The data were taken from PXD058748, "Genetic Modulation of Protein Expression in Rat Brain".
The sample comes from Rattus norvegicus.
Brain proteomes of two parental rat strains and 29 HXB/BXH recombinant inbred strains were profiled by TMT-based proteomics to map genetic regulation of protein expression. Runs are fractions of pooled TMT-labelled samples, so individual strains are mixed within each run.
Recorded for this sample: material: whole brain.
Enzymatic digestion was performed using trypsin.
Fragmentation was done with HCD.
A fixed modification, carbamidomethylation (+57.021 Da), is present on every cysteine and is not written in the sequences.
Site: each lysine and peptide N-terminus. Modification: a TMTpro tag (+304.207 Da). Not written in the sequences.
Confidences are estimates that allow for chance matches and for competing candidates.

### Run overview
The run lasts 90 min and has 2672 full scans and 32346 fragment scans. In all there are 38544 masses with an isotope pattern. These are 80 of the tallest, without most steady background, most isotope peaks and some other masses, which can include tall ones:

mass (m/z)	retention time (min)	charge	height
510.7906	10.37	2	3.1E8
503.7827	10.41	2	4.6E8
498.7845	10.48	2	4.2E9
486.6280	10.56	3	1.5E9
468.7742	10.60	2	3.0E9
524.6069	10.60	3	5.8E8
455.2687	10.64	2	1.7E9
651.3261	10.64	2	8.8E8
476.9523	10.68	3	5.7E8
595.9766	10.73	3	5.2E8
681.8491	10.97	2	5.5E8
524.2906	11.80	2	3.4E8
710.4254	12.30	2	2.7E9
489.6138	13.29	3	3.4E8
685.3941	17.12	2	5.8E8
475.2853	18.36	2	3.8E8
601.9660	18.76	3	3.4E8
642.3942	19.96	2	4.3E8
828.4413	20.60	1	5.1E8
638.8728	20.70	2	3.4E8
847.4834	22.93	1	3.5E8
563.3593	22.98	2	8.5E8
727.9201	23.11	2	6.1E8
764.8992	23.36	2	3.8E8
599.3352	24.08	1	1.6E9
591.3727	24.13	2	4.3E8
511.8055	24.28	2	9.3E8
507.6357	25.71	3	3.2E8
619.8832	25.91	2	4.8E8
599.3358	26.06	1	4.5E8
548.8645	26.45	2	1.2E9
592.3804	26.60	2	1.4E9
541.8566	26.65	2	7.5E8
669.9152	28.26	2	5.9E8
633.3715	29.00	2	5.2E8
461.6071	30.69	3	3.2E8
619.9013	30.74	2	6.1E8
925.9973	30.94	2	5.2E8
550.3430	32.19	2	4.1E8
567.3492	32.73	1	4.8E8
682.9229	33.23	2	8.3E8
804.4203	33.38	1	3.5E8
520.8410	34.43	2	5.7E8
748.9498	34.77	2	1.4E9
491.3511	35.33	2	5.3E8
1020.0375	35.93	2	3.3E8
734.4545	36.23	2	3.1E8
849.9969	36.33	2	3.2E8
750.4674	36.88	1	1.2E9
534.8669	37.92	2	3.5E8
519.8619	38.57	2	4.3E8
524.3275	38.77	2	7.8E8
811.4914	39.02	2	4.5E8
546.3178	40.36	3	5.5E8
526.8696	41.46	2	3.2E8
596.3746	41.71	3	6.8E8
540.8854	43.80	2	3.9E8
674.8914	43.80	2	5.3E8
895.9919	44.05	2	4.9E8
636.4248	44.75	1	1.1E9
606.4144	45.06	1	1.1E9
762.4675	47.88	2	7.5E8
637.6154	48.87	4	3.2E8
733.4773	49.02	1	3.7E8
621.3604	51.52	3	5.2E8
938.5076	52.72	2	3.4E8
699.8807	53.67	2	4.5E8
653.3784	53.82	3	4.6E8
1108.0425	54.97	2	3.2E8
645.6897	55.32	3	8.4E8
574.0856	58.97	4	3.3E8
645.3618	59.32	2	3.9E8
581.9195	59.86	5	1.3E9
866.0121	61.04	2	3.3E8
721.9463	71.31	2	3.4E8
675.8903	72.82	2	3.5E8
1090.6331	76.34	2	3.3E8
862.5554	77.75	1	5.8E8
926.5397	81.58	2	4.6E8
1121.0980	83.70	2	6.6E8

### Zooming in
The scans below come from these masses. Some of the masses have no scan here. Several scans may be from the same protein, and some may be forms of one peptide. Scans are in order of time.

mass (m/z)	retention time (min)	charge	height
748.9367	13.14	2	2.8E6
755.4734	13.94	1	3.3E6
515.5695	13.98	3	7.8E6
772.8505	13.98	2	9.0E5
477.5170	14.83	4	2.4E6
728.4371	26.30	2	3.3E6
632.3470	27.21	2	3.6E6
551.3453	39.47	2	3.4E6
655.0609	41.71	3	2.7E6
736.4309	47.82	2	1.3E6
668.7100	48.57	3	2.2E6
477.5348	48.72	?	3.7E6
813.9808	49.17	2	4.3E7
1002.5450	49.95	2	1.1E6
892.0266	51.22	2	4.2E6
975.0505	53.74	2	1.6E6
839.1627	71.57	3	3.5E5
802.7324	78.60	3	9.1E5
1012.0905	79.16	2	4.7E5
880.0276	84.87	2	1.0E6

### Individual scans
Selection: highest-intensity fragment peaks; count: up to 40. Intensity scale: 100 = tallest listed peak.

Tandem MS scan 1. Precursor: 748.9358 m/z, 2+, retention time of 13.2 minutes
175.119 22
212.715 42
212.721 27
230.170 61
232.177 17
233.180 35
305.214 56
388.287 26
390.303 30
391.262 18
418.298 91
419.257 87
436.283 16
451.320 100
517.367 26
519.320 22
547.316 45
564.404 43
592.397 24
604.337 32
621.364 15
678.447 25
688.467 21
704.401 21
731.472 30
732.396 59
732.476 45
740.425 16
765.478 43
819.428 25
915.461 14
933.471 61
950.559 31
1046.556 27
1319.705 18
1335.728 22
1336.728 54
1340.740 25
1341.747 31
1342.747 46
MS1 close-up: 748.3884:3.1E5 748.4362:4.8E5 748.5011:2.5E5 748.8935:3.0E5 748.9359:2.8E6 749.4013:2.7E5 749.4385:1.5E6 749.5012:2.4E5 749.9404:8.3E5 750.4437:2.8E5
Proposed peptide: NQGQSNLK, probability 0.99
From: Phosphoglucomutase 2 (Pgm2, F7FLB2)
Assignments: 451.320 (y(1)); 564.404 (y(2)); 678.447 (y(3)); 765.478 (y(4)); 950.559 (y(6)); 419.257 (b(1)); 547.316 (b(2)); 604.337 (b(3)); 732.396 (b(4)); 819.428 (b(5)); 933.471 (b(6)); 1046.556 (b(7)); 915.461 (b(6)-H2O); 391.262 (a(1)); 519.320 (a(2)); 704.401 (a(4)); 740.425 (prec-NH3++); 305.214 (intact tag)

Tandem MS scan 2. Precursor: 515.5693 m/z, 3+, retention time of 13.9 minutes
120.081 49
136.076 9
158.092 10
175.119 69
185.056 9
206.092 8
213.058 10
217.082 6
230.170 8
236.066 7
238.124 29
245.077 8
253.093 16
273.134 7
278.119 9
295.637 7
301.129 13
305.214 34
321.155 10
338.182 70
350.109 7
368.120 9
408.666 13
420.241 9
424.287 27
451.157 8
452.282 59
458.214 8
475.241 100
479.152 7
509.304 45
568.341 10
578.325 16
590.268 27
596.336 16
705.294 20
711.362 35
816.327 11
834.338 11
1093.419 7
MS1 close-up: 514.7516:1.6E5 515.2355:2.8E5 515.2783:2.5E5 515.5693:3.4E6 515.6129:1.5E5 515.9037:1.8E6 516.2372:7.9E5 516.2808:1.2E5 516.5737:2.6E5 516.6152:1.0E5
Proposed peptide: FGSDEDDHYR, probability 0.99
From: HECT domain E3 ubiquitin protein ligase 4 (Hectd4, A0A8I5ZZM0)
Assignments: 175.119 (y(1)); 338.182 (y(2)); 475.241 (y(3)); 238.124 (y(3)++); 590.268 (y(4)); 295.637 (y(4)++); 705.294 (y(5)); 834.338 (y(6)); 1093.419 (y(9)); 452.282 (b(1)); 509.304 (b(2)); 596.336 (b(3)); 711.362 (b(4)); 158.092 (y(1)-NH3); 321.155 (y(2)-NH3); 458.214 (y(3)-NH3); 816.327 (y(6)-H2O); 408.666 (y(6)-H2O++); 578.325 (b(3)-H2O); 424.287 (a(1)); 568.341 (a(3)); 217.082 (internal DE-CO); 245.077 (internal DE); 253.093 (internal DH); 273.134 (internal HY-CO); 301.129 (internal HY); 368.120 (internal DDH); 120.081 (F immonium); 136.076 (Y immonium); 305.214 (intact tag)

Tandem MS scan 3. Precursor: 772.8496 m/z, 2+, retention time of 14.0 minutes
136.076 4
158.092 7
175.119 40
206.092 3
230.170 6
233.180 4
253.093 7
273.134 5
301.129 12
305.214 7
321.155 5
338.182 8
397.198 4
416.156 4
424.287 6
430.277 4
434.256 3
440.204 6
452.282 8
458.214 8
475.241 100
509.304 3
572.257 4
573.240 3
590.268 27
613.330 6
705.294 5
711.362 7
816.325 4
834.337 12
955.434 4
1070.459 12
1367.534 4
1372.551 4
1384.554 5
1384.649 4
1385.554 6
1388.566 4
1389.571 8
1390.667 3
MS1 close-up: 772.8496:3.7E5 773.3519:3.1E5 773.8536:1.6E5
Same neutral mass as scan 2, in a different charge state and at about the same time. The peaks in common include that scan's b(2), b(4), y(1), y(2), y(3), y(4), y(5) and y(6).
Proposed peptide: FGSDEDDHYR, probability 0.99
From: HECT domain E3 ubiquitin protein ligase 4 (Hectd4, A0A8I5ZZM0)
Assignments: 175.119 (y(1)); 338.182 (y(2)); 475.241 (y(3)); 590.268 (y(4)); 705.294 (y(5)); 834.337 (y(6)); 452.282 (b(1)); 509.304 (b(2)); 711.362 (b(4)); 955.434 (b(6)); 1070.459 (b(7)); 158.092 (y(1)-NH3); 321.155 (y(2)-NH3); 458.214 (y(3)-NH3); 572.257 (y(4)-H2O); 573.240 (y(4)-NH3); 816.325 (y(6)-H2O); 424.287 (a(1)); 253.093 (internal DH); 273.134 (internal HY-CO); 301.129 (internal HY); 416.156 (internal DHY); 136.076 (Y immonium); 305.214 (intact tag)

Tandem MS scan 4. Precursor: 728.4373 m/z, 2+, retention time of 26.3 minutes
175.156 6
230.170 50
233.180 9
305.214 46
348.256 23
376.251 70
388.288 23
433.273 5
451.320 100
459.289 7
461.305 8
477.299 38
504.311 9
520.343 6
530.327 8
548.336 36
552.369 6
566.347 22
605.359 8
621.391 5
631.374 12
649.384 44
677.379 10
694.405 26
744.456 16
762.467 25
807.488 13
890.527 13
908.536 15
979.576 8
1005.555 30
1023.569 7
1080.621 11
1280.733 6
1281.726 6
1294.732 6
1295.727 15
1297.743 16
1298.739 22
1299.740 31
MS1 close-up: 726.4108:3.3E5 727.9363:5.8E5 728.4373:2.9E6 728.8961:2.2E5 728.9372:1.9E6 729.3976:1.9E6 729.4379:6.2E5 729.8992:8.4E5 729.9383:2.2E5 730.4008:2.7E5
Proposed peptide: ATATLQDK, probability 0.99
From: Ankyrin 3 (Ank3, A0ABK0M8U1)
Assignments: 451.320 (y(1)); 566.347 (y(2)); 694.405 (y(3)); 807.488 (y(4)); 908.536 (y(5)); 979.576 (y(6)); 1080.621 (y(7)); 376.251 (b(1)); 477.299 (b(2)); 548.336 (b(3)); 649.384 (b(4)); 762.467 (b(5)); 890.527 (b(6)); 1005.555 (b(7)); 677.379 (y(3)-NH3); 459.289 (b(2)-H2O); 530.327 (b(3)-H2O); 631.374 (b(4)-H2O); 744.456 (b(5)-H2O); 348.256 (a(1)); 520.343 (a(3)); 621.391 (a(4)); 305.214 (intact tag)

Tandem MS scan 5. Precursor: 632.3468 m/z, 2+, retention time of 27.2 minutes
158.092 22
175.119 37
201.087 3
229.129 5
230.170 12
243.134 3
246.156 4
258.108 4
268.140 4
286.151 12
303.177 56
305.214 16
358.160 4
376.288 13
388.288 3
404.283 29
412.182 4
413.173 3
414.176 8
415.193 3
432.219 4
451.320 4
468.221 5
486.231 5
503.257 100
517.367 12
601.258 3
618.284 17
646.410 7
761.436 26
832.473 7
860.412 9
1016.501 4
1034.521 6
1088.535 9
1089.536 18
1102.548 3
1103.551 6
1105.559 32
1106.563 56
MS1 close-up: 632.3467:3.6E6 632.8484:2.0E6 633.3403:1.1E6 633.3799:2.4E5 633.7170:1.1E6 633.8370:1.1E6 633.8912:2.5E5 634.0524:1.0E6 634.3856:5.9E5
Proposed peptide: VLEDAEQR, probability 0.99
From: Retinol binding protein 1, cellular (Rbp1, A6I2B2)
Assignments: 175.119 (y(1)); 303.177 (y(2)); 432.219 (y(3)); 503.257 (y(4)); 618.284 (y(5)); 860.412 (y(7)); 404.283 (b(1)); 517.367 (b(2)); 646.410 (b(3)); 761.436 (b(4)); 832.473 (b(5)); 158.092 (y(1)-NH3); 286.151 (y(2)-NH3); 415.193 (y(3)-NH3); 486.231 (y(4)-NH3); 601.258 (y(5)-NH3); 376.288 (a(1)); 201.087 (internal AE); 243.134 (internal LE); 258.108 (internal EQ); 358.160 (internal LED); 305.214 (intact tag)

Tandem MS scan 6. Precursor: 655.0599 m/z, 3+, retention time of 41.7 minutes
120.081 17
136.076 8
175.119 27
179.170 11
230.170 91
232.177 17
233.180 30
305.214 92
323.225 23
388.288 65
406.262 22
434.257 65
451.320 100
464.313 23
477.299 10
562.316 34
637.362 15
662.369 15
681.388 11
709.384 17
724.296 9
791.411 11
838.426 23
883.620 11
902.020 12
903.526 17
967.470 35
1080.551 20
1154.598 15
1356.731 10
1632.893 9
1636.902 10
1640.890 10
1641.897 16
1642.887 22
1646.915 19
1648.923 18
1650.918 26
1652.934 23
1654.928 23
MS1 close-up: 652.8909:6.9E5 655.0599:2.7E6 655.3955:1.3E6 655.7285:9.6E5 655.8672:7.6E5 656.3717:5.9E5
Proposed peptide: EQFEELKK, probability 0.99
From: Rabenosyn, RAB effector (Rbsn, D3ZL11)
Assignments: 451.320 (y(1)); 883.620 (y(2)); 434.257 (b(1)); 562.316 (b(2)); 709.384 (b(3)); 838.426 (b(4)); 967.470 (b(5)); 1080.551 (b(6)); 406.262 (a(1)); 681.388 (a(3)); 120.081 (F immonium); 305.214 (intact tag)

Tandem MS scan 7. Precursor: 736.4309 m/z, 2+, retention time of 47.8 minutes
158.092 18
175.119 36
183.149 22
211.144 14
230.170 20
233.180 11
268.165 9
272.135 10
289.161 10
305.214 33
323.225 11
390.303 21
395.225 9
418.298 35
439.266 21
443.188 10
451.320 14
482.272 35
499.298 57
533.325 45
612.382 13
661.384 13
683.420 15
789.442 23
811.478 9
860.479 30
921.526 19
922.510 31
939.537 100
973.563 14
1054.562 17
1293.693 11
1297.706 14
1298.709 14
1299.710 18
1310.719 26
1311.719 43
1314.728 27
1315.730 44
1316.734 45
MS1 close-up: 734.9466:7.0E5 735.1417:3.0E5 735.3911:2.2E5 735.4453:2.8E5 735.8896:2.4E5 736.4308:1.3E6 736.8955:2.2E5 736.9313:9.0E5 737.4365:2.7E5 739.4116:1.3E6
Proposed peptide: LDQQALPLGGR, probability 0.99
From: RNA-binding protein 10 (Rbm10, P70501)
Assignments: 175.119 (y(1)); 289.161 (y(3)); 499.298 (y(5)); 612.382 (y(6)); 683.420 (y(7)); 811.478 (y(8)); 939.537 (y(9)); 1054.562 (y(10)); 418.298 (b(1)); 533.325 (b(2)); 661.384 (b(3)); 789.442 (b(4)); 860.479 (b(5)); 973.563 (b(6)); 158.092 (y(1)-NH3); 272.135 (y(3)-NH3); 482.272 (y(5)-NH3); 922.510 (y(9)-NH3); 390.303 (a(1)); 183.149 (internal LP-CO); 211.144 (internal LP); 268.165 (internal PLG); 443.188 (internal DQQA); 305.214 (intact tag)

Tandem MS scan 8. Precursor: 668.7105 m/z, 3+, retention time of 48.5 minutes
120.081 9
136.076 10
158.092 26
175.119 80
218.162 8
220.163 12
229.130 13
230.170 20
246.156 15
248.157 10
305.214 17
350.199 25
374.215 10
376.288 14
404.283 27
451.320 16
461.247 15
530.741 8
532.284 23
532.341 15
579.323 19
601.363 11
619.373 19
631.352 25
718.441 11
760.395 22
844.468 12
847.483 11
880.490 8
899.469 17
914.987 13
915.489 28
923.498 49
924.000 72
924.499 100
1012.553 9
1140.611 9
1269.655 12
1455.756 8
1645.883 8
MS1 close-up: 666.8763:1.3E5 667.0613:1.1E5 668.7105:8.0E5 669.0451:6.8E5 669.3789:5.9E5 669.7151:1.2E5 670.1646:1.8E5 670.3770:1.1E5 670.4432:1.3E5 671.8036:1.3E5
Proposed peptide: VQSVEQIREVASGAAR, probability 0.99
From: C-terminal-binding protein 1 (Ctbp1, Q9Z2F5) (or a close relative)
Assignments: 175.119 (y(1)); 246.156 (y(2)); 374.215 (y(4)); 461.247 (y(5)); 532.284 (y(6)); 631.352 (y(7)); 760.395 (y(8)); 579.323 (y(11)++); 404.283 (b(1)); 532.341 (b(2)); 619.373 (b(3)); 718.441 (b(4)); 847.483 (b(5)); 844.468 (b(13)++); 158.092 (y(1)-NH3); 229.130 (y(2)-NH3); 899.469 (y(9)-NH3); 1012.553 (y(10)-NH3); 1140.611 (y(11)-NH3); 1269.655 (y(12)-NH3); 1455.756 (y(14)-NH3); 601.363 (b(3)-H2O); 376.288 (a(1)); 305.214 (intact tag)

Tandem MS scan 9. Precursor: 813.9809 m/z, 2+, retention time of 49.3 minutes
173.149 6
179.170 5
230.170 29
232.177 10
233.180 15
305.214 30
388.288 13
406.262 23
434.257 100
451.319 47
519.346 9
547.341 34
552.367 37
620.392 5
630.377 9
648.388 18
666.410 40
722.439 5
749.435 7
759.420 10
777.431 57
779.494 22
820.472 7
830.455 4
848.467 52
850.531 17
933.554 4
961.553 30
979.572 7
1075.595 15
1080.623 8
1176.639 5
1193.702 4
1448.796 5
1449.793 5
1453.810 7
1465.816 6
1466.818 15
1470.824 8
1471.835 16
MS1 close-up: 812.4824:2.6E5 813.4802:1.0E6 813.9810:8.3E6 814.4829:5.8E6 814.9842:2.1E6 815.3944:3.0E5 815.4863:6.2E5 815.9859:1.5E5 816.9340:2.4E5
Proposed peptide: ELTEALNTK, probability 0.99
From: Frataxin, mitochondrial (Fxn, D3ZYW7)
Assignments: 451.319 (y(1)); 552.367 (y(2)); 666.410 (y(3)); 779.494 (y(4)); 850.531 (y(5)); 979.572 (y(6)); 1080.623 (y(7)); 1193.702 (y(8)); 434.257 (b(1)); 547.341 (b(2)); 648.388 (b(3)); 777.431 (b(4)); 848.467 (b(5)); 961.553 (b(6)); 1075.595 (b(7)); 1176.639 (b(8)); 630.377 (b(3)-H2O); 759.420 (b(4)-H2O); 830.455 (b(5)-H2O); 406.262 (a(1)); 519.346 (a(2)); 620.392 (a(3)); 749.435 (a(4)); 820.472 (a(5)); 933.554 (a(6)); 305.214 (intact tag)

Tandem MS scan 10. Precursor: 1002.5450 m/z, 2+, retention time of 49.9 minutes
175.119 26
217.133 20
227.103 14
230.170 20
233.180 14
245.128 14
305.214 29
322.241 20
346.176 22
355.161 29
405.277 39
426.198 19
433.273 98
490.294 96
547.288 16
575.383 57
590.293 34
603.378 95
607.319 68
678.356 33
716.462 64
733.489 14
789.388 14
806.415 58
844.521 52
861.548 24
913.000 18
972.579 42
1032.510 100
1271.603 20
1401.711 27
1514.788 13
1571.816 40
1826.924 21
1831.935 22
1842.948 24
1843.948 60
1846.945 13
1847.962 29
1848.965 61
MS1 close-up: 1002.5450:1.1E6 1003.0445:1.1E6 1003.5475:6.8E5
Proposed peptide: QGLLQQPEQAPFTSR, probability 0.99
From: HECT domain E3 ubiquitin protein ligase 4 (Hectd4, A0A8I5ZZM0)
Assignments: 175.119 (y(1)); 607.319 (y(5)); 678.356 (y(6)); 806.415 (y(7)); 1032.510 (y(9)); 1401.711 (y(12)); 1514.788 (y(13)); 1571.816 (y(14)); 433.273 (b(1)); 490.294 (b(2)); 603.378 (b(3)); 716.462 (b(4)); 844.521 (b(5)); 972.579 (b(6)); 346.176 (y(3)-NH3); 590.293 (y(5)-NH3); 789.388 (y(7)-NH3); 1271.603 (y(11)-NH3); 405.277 (a(1)); 575.383 (a(3)); 217.133 (internal PF-CO); 227.103 (internal PE); 245.128 (internal PF); 355.161 (internal QPE); 426.198 (internal PEQA); 305.214 (intact tag)

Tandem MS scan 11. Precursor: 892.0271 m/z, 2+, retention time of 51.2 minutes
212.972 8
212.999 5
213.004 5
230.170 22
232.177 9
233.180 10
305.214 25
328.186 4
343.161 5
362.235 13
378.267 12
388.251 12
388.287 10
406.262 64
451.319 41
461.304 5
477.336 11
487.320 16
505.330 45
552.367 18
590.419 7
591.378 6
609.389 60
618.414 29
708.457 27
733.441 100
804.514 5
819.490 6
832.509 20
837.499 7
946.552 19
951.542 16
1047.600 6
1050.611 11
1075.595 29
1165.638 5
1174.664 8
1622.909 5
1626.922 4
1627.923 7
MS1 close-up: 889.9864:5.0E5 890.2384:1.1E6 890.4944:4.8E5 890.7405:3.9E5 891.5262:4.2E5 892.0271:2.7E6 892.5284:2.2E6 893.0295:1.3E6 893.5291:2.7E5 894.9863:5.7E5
Proposed peptide: TVLDVNEVGTK, probability 0.99
From: Serpin family A member 4 (Serpina4, A0ABK0LIE8)
Assignments: 451.319 (y(1)); 552.367 (y(2)); 609.389 (y(3)); 708.457 (y(4)); 837.499 (y(5)); 951.542 (y(6)); 1050.611 (y(7)); 1165.638 (y(8)); 406.262 (b(1)); 505.330 (b(2)); 618.414 (b(3)); 733.441 (b(4)); 832.509 (b(5)); 946.552 (b(6)); 1075.595 (b(7)); 1174.664 (b(8)); 591.378 (y(3)-H2O); 819.490 (y(5)-H2O); 487.320 (b(2)-H2O); 378.267 (a(1)); 477.336 (a(2)); 590.419 (a(3)); 804.514 (a(5)); 1047.600 (a(7)); 328.186 (internal VLD); 343.161 (internal VNE); 305.214 (intact tag)

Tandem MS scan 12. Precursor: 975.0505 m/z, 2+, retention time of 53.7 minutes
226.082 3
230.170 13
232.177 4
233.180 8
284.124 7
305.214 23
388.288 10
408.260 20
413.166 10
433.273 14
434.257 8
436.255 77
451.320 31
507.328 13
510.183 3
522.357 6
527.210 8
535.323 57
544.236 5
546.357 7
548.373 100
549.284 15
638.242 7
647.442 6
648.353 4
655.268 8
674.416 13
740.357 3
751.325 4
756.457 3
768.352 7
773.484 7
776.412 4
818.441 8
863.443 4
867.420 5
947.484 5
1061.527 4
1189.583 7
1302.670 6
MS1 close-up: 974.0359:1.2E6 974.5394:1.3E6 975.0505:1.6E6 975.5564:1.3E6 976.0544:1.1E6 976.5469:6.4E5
Proposed peptide: MVPGEENQLVPK, probability 0.99
From: Ubiquitin carboxyl-terminal hydrolase 47 (Usp47, A0A8I6A571)
Assignments: 451.320 (y(1)); 548.373 (y(2)); 647.442 (y(3)); 436.255 (b(1)); 535.323 (b(2)); 818.441 (b(5)); 947.484 (b(6)); 1061.527 (b(7)); 1189.583 (b(8)); 1302.670 (b(9)); 408.260 (a(1)); 507.328 (a(2)); 284.124 (internal PGE); 413.166 (internal PGEE); 527.210 (internal PGEEN); 655.268 (internal PGEENQ); 305.214 (intact tag)

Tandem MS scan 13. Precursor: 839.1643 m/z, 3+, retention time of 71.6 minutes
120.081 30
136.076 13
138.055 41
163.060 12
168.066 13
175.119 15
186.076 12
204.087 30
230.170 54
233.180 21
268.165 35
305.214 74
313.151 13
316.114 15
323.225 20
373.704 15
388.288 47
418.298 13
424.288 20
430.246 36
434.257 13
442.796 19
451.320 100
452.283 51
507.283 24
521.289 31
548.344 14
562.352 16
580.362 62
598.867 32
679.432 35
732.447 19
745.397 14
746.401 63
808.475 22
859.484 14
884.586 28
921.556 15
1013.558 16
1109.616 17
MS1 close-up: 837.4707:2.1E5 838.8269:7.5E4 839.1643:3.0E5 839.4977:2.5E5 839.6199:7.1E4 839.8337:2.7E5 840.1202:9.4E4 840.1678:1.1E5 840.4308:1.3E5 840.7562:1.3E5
Proposed peptide: FKPNTPIGMLEVEK, probability 0.99
From: Cordon-bleu WH2 repeat protein-like 1 (Cobll1, A0ABK0LX00)
Assignments: 451.320 (y(1)); 580.362 (y(2)); 679.432 (y(3)); 808.475 (y(4)); 921.556 (y(5)); 1109.616 (y(7)); 452.283 (b(1)); 884.586 (b(2)); 442.796 (b(2)++); 548.344 (b(4)++); 598.867 (b(5)++); 732.447 (b(8)++); 562.352 (y(2)-H2O); 424.288 (a(1)); 268.165 (internal PIG); 313.151 (internal PNT); 120.081 (F immonium); 305.214 (intact tag)

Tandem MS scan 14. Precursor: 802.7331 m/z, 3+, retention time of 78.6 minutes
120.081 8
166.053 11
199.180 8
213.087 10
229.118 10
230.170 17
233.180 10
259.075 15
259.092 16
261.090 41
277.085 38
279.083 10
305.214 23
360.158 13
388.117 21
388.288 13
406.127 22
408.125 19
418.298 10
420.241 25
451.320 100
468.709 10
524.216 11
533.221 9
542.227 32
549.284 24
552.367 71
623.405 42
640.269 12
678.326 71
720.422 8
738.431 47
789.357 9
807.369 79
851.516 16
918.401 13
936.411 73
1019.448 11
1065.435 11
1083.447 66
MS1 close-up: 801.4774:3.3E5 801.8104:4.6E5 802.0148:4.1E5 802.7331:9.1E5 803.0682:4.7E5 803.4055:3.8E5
Proposed peptide: DEEEEM[+15.9949]MEVLLDATK, probability 0.99
From: Tenascin-R (Tnr, F1LQ63)
Assignments: 451.320 (y(1)); 552.367 (y(2)); 623.405 (y(3)); 738.431 (y(4)); 851.516 (y(5)); 420.241 (b(1)); 549.284 (b(2)); 678.326 (b(3)); 807.369 (b(4)); 936.411 (b(5)); 1083.447 (b(6)); 720.422 (y(4)-H2O); 789.357 (b(4)-H2O); 918.401 (b(5)-H2O); 1019.448 (b(6)-CH4SO); 1065.435 (b(6)-H2O); 229.118 (internal EV); 259.075 (internal EM[+15.9949]-H2O); 259.092 (internal EE); 261.090 (internal ME); 277.085 (internal EM[+15.9949]); 279.083 (internal M[+15.9949]M); 360.158 (internal MEV); 388.117 (internal EEM[+15.9949]-H2O); 406.127 (internal EEM[+15.9949]); 408.125 (internal EM[+15.9949]M); 305.214 (intact tag)

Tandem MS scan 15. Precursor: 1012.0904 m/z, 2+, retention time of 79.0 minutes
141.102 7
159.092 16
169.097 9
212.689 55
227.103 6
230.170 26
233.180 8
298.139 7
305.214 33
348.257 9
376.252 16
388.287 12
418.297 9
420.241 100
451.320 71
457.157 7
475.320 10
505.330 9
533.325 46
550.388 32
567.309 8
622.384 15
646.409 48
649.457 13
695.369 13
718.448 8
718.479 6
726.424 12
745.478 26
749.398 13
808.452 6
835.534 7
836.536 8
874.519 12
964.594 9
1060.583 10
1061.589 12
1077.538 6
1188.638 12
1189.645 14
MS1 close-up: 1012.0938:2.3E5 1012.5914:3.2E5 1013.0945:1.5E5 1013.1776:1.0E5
Proposed peptide: DILVEADGAWVVK, probability 0.99
From: non-specific serine/threonine protein kinase (Stk38l, A0ABK0LVI7)
Assignments: 451.320 (y(1)); 550.388 (y(2)); 649.457 (y(3)); 835.534 (y(4)); 420.241 (b(1)); 533.325 (b(2)); 646.409 (b(3)); 745.478 (b(4)); 874.519 (b(5)); 1060.583 (b(7)); 1188.638 (b(9)); 1061.589 (y(7)-NH3); 505.330 (a(2)); 159.092 (W immonium); 305.214 (intact tag); 836.536 (y(4) 13C); 1189.645 (b(9) 13C)

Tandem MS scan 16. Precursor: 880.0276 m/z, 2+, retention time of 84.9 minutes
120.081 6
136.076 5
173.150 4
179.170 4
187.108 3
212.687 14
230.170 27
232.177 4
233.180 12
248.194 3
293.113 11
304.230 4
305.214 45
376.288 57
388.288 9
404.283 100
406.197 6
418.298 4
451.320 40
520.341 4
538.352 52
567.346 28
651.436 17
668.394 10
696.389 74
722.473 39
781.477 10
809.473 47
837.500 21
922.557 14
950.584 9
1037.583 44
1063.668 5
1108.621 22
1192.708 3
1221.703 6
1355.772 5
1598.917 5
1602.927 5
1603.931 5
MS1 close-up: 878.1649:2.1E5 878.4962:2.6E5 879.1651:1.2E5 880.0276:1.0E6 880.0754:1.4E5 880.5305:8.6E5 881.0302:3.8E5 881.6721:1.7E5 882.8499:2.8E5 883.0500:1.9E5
Proposed peptide: VYELIDALSK, probability 0.99
From: Rabenosyn, RAB effector (Rbsn, D3ZL11)
Assignments: 451.320 (y(1)); 538.352 (y(2)); 651.436 (y(3)); 722.473 (y(4)); 837.500 (y(5)); 950.584 (y(6)); 1063.668 (y(7)); 1192.708 (y(8)); 1355.772 (y(9)); 404.283 (b(1)); 567.346 (b(2)); 696.389 (b(3)); 809.473 (b(4)); 922.557 (b(5)); 1037.583 (b(6)); 1108.621 (b(7)); 1221.703 (b(8)); 520.341 (y(2)-H2O); 376.288 (a(1)); 668.394 (a(3)); 781.477 (a(4)); 293.113 (internal YE); 406.197 (internal YEL); 136.076 (Y immonium); 305.214 (intact tag)

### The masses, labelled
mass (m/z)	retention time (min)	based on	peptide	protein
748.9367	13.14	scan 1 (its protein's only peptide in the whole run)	NQGQSNLK	Pgm2 (rests on one peptide)
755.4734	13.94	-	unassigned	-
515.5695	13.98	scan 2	FGSDEDDHYR	Hectd4
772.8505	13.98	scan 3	FGSDEDDHYR	Hectd4
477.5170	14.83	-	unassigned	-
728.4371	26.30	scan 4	ATATLQDK	Ank3
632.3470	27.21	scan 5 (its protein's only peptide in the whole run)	VLEDAEQR	Rbp1 (rests on one peptide)
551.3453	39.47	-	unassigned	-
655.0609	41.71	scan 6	EQFEELKK	Rbsn
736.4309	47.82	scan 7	LDQQALPLGGR	Rbm10
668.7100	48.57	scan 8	VQSVEQIREVASGAAR	Ctbp1 (or a close relative)
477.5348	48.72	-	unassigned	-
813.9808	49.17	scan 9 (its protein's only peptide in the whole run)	ELTEALNTK	Fxn (rests on one peptide)
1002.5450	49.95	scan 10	QGLLQQPEQAPFTSR	Hectd4
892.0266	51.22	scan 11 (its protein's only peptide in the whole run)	TVLDVNEVGTK	Serpina4 (rests on one peptide)
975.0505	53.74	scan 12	MVPGEENQLVPK	Usp47
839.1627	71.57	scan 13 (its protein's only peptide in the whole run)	FKPNTPIGMLEVEK	Cobll1 (rests on one peptide)
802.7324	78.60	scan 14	DEEEEM[+15.9949]MEVLLDATK	Tnr
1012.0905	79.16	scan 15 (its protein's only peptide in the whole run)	DILVEADGAWVVK	Stk38l (rests on one peptide)
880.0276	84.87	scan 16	VYELIDALSK	Rbsn

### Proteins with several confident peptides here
- Scans 2, 3 and 10: 2 peptides of HECT domain E3 ubiquitin protein ligase 4 (Hectd4, A0A8I5ZZM0). These scans cover residues 214-228 and 908-917 of its 4506 residues.
- Scans 6 and 16: 2 peptides of Rabenosyn, RAB effector (Rbsn, D3ZL11). These scans cover residues 324-333 and 379-386 of its 783 residues.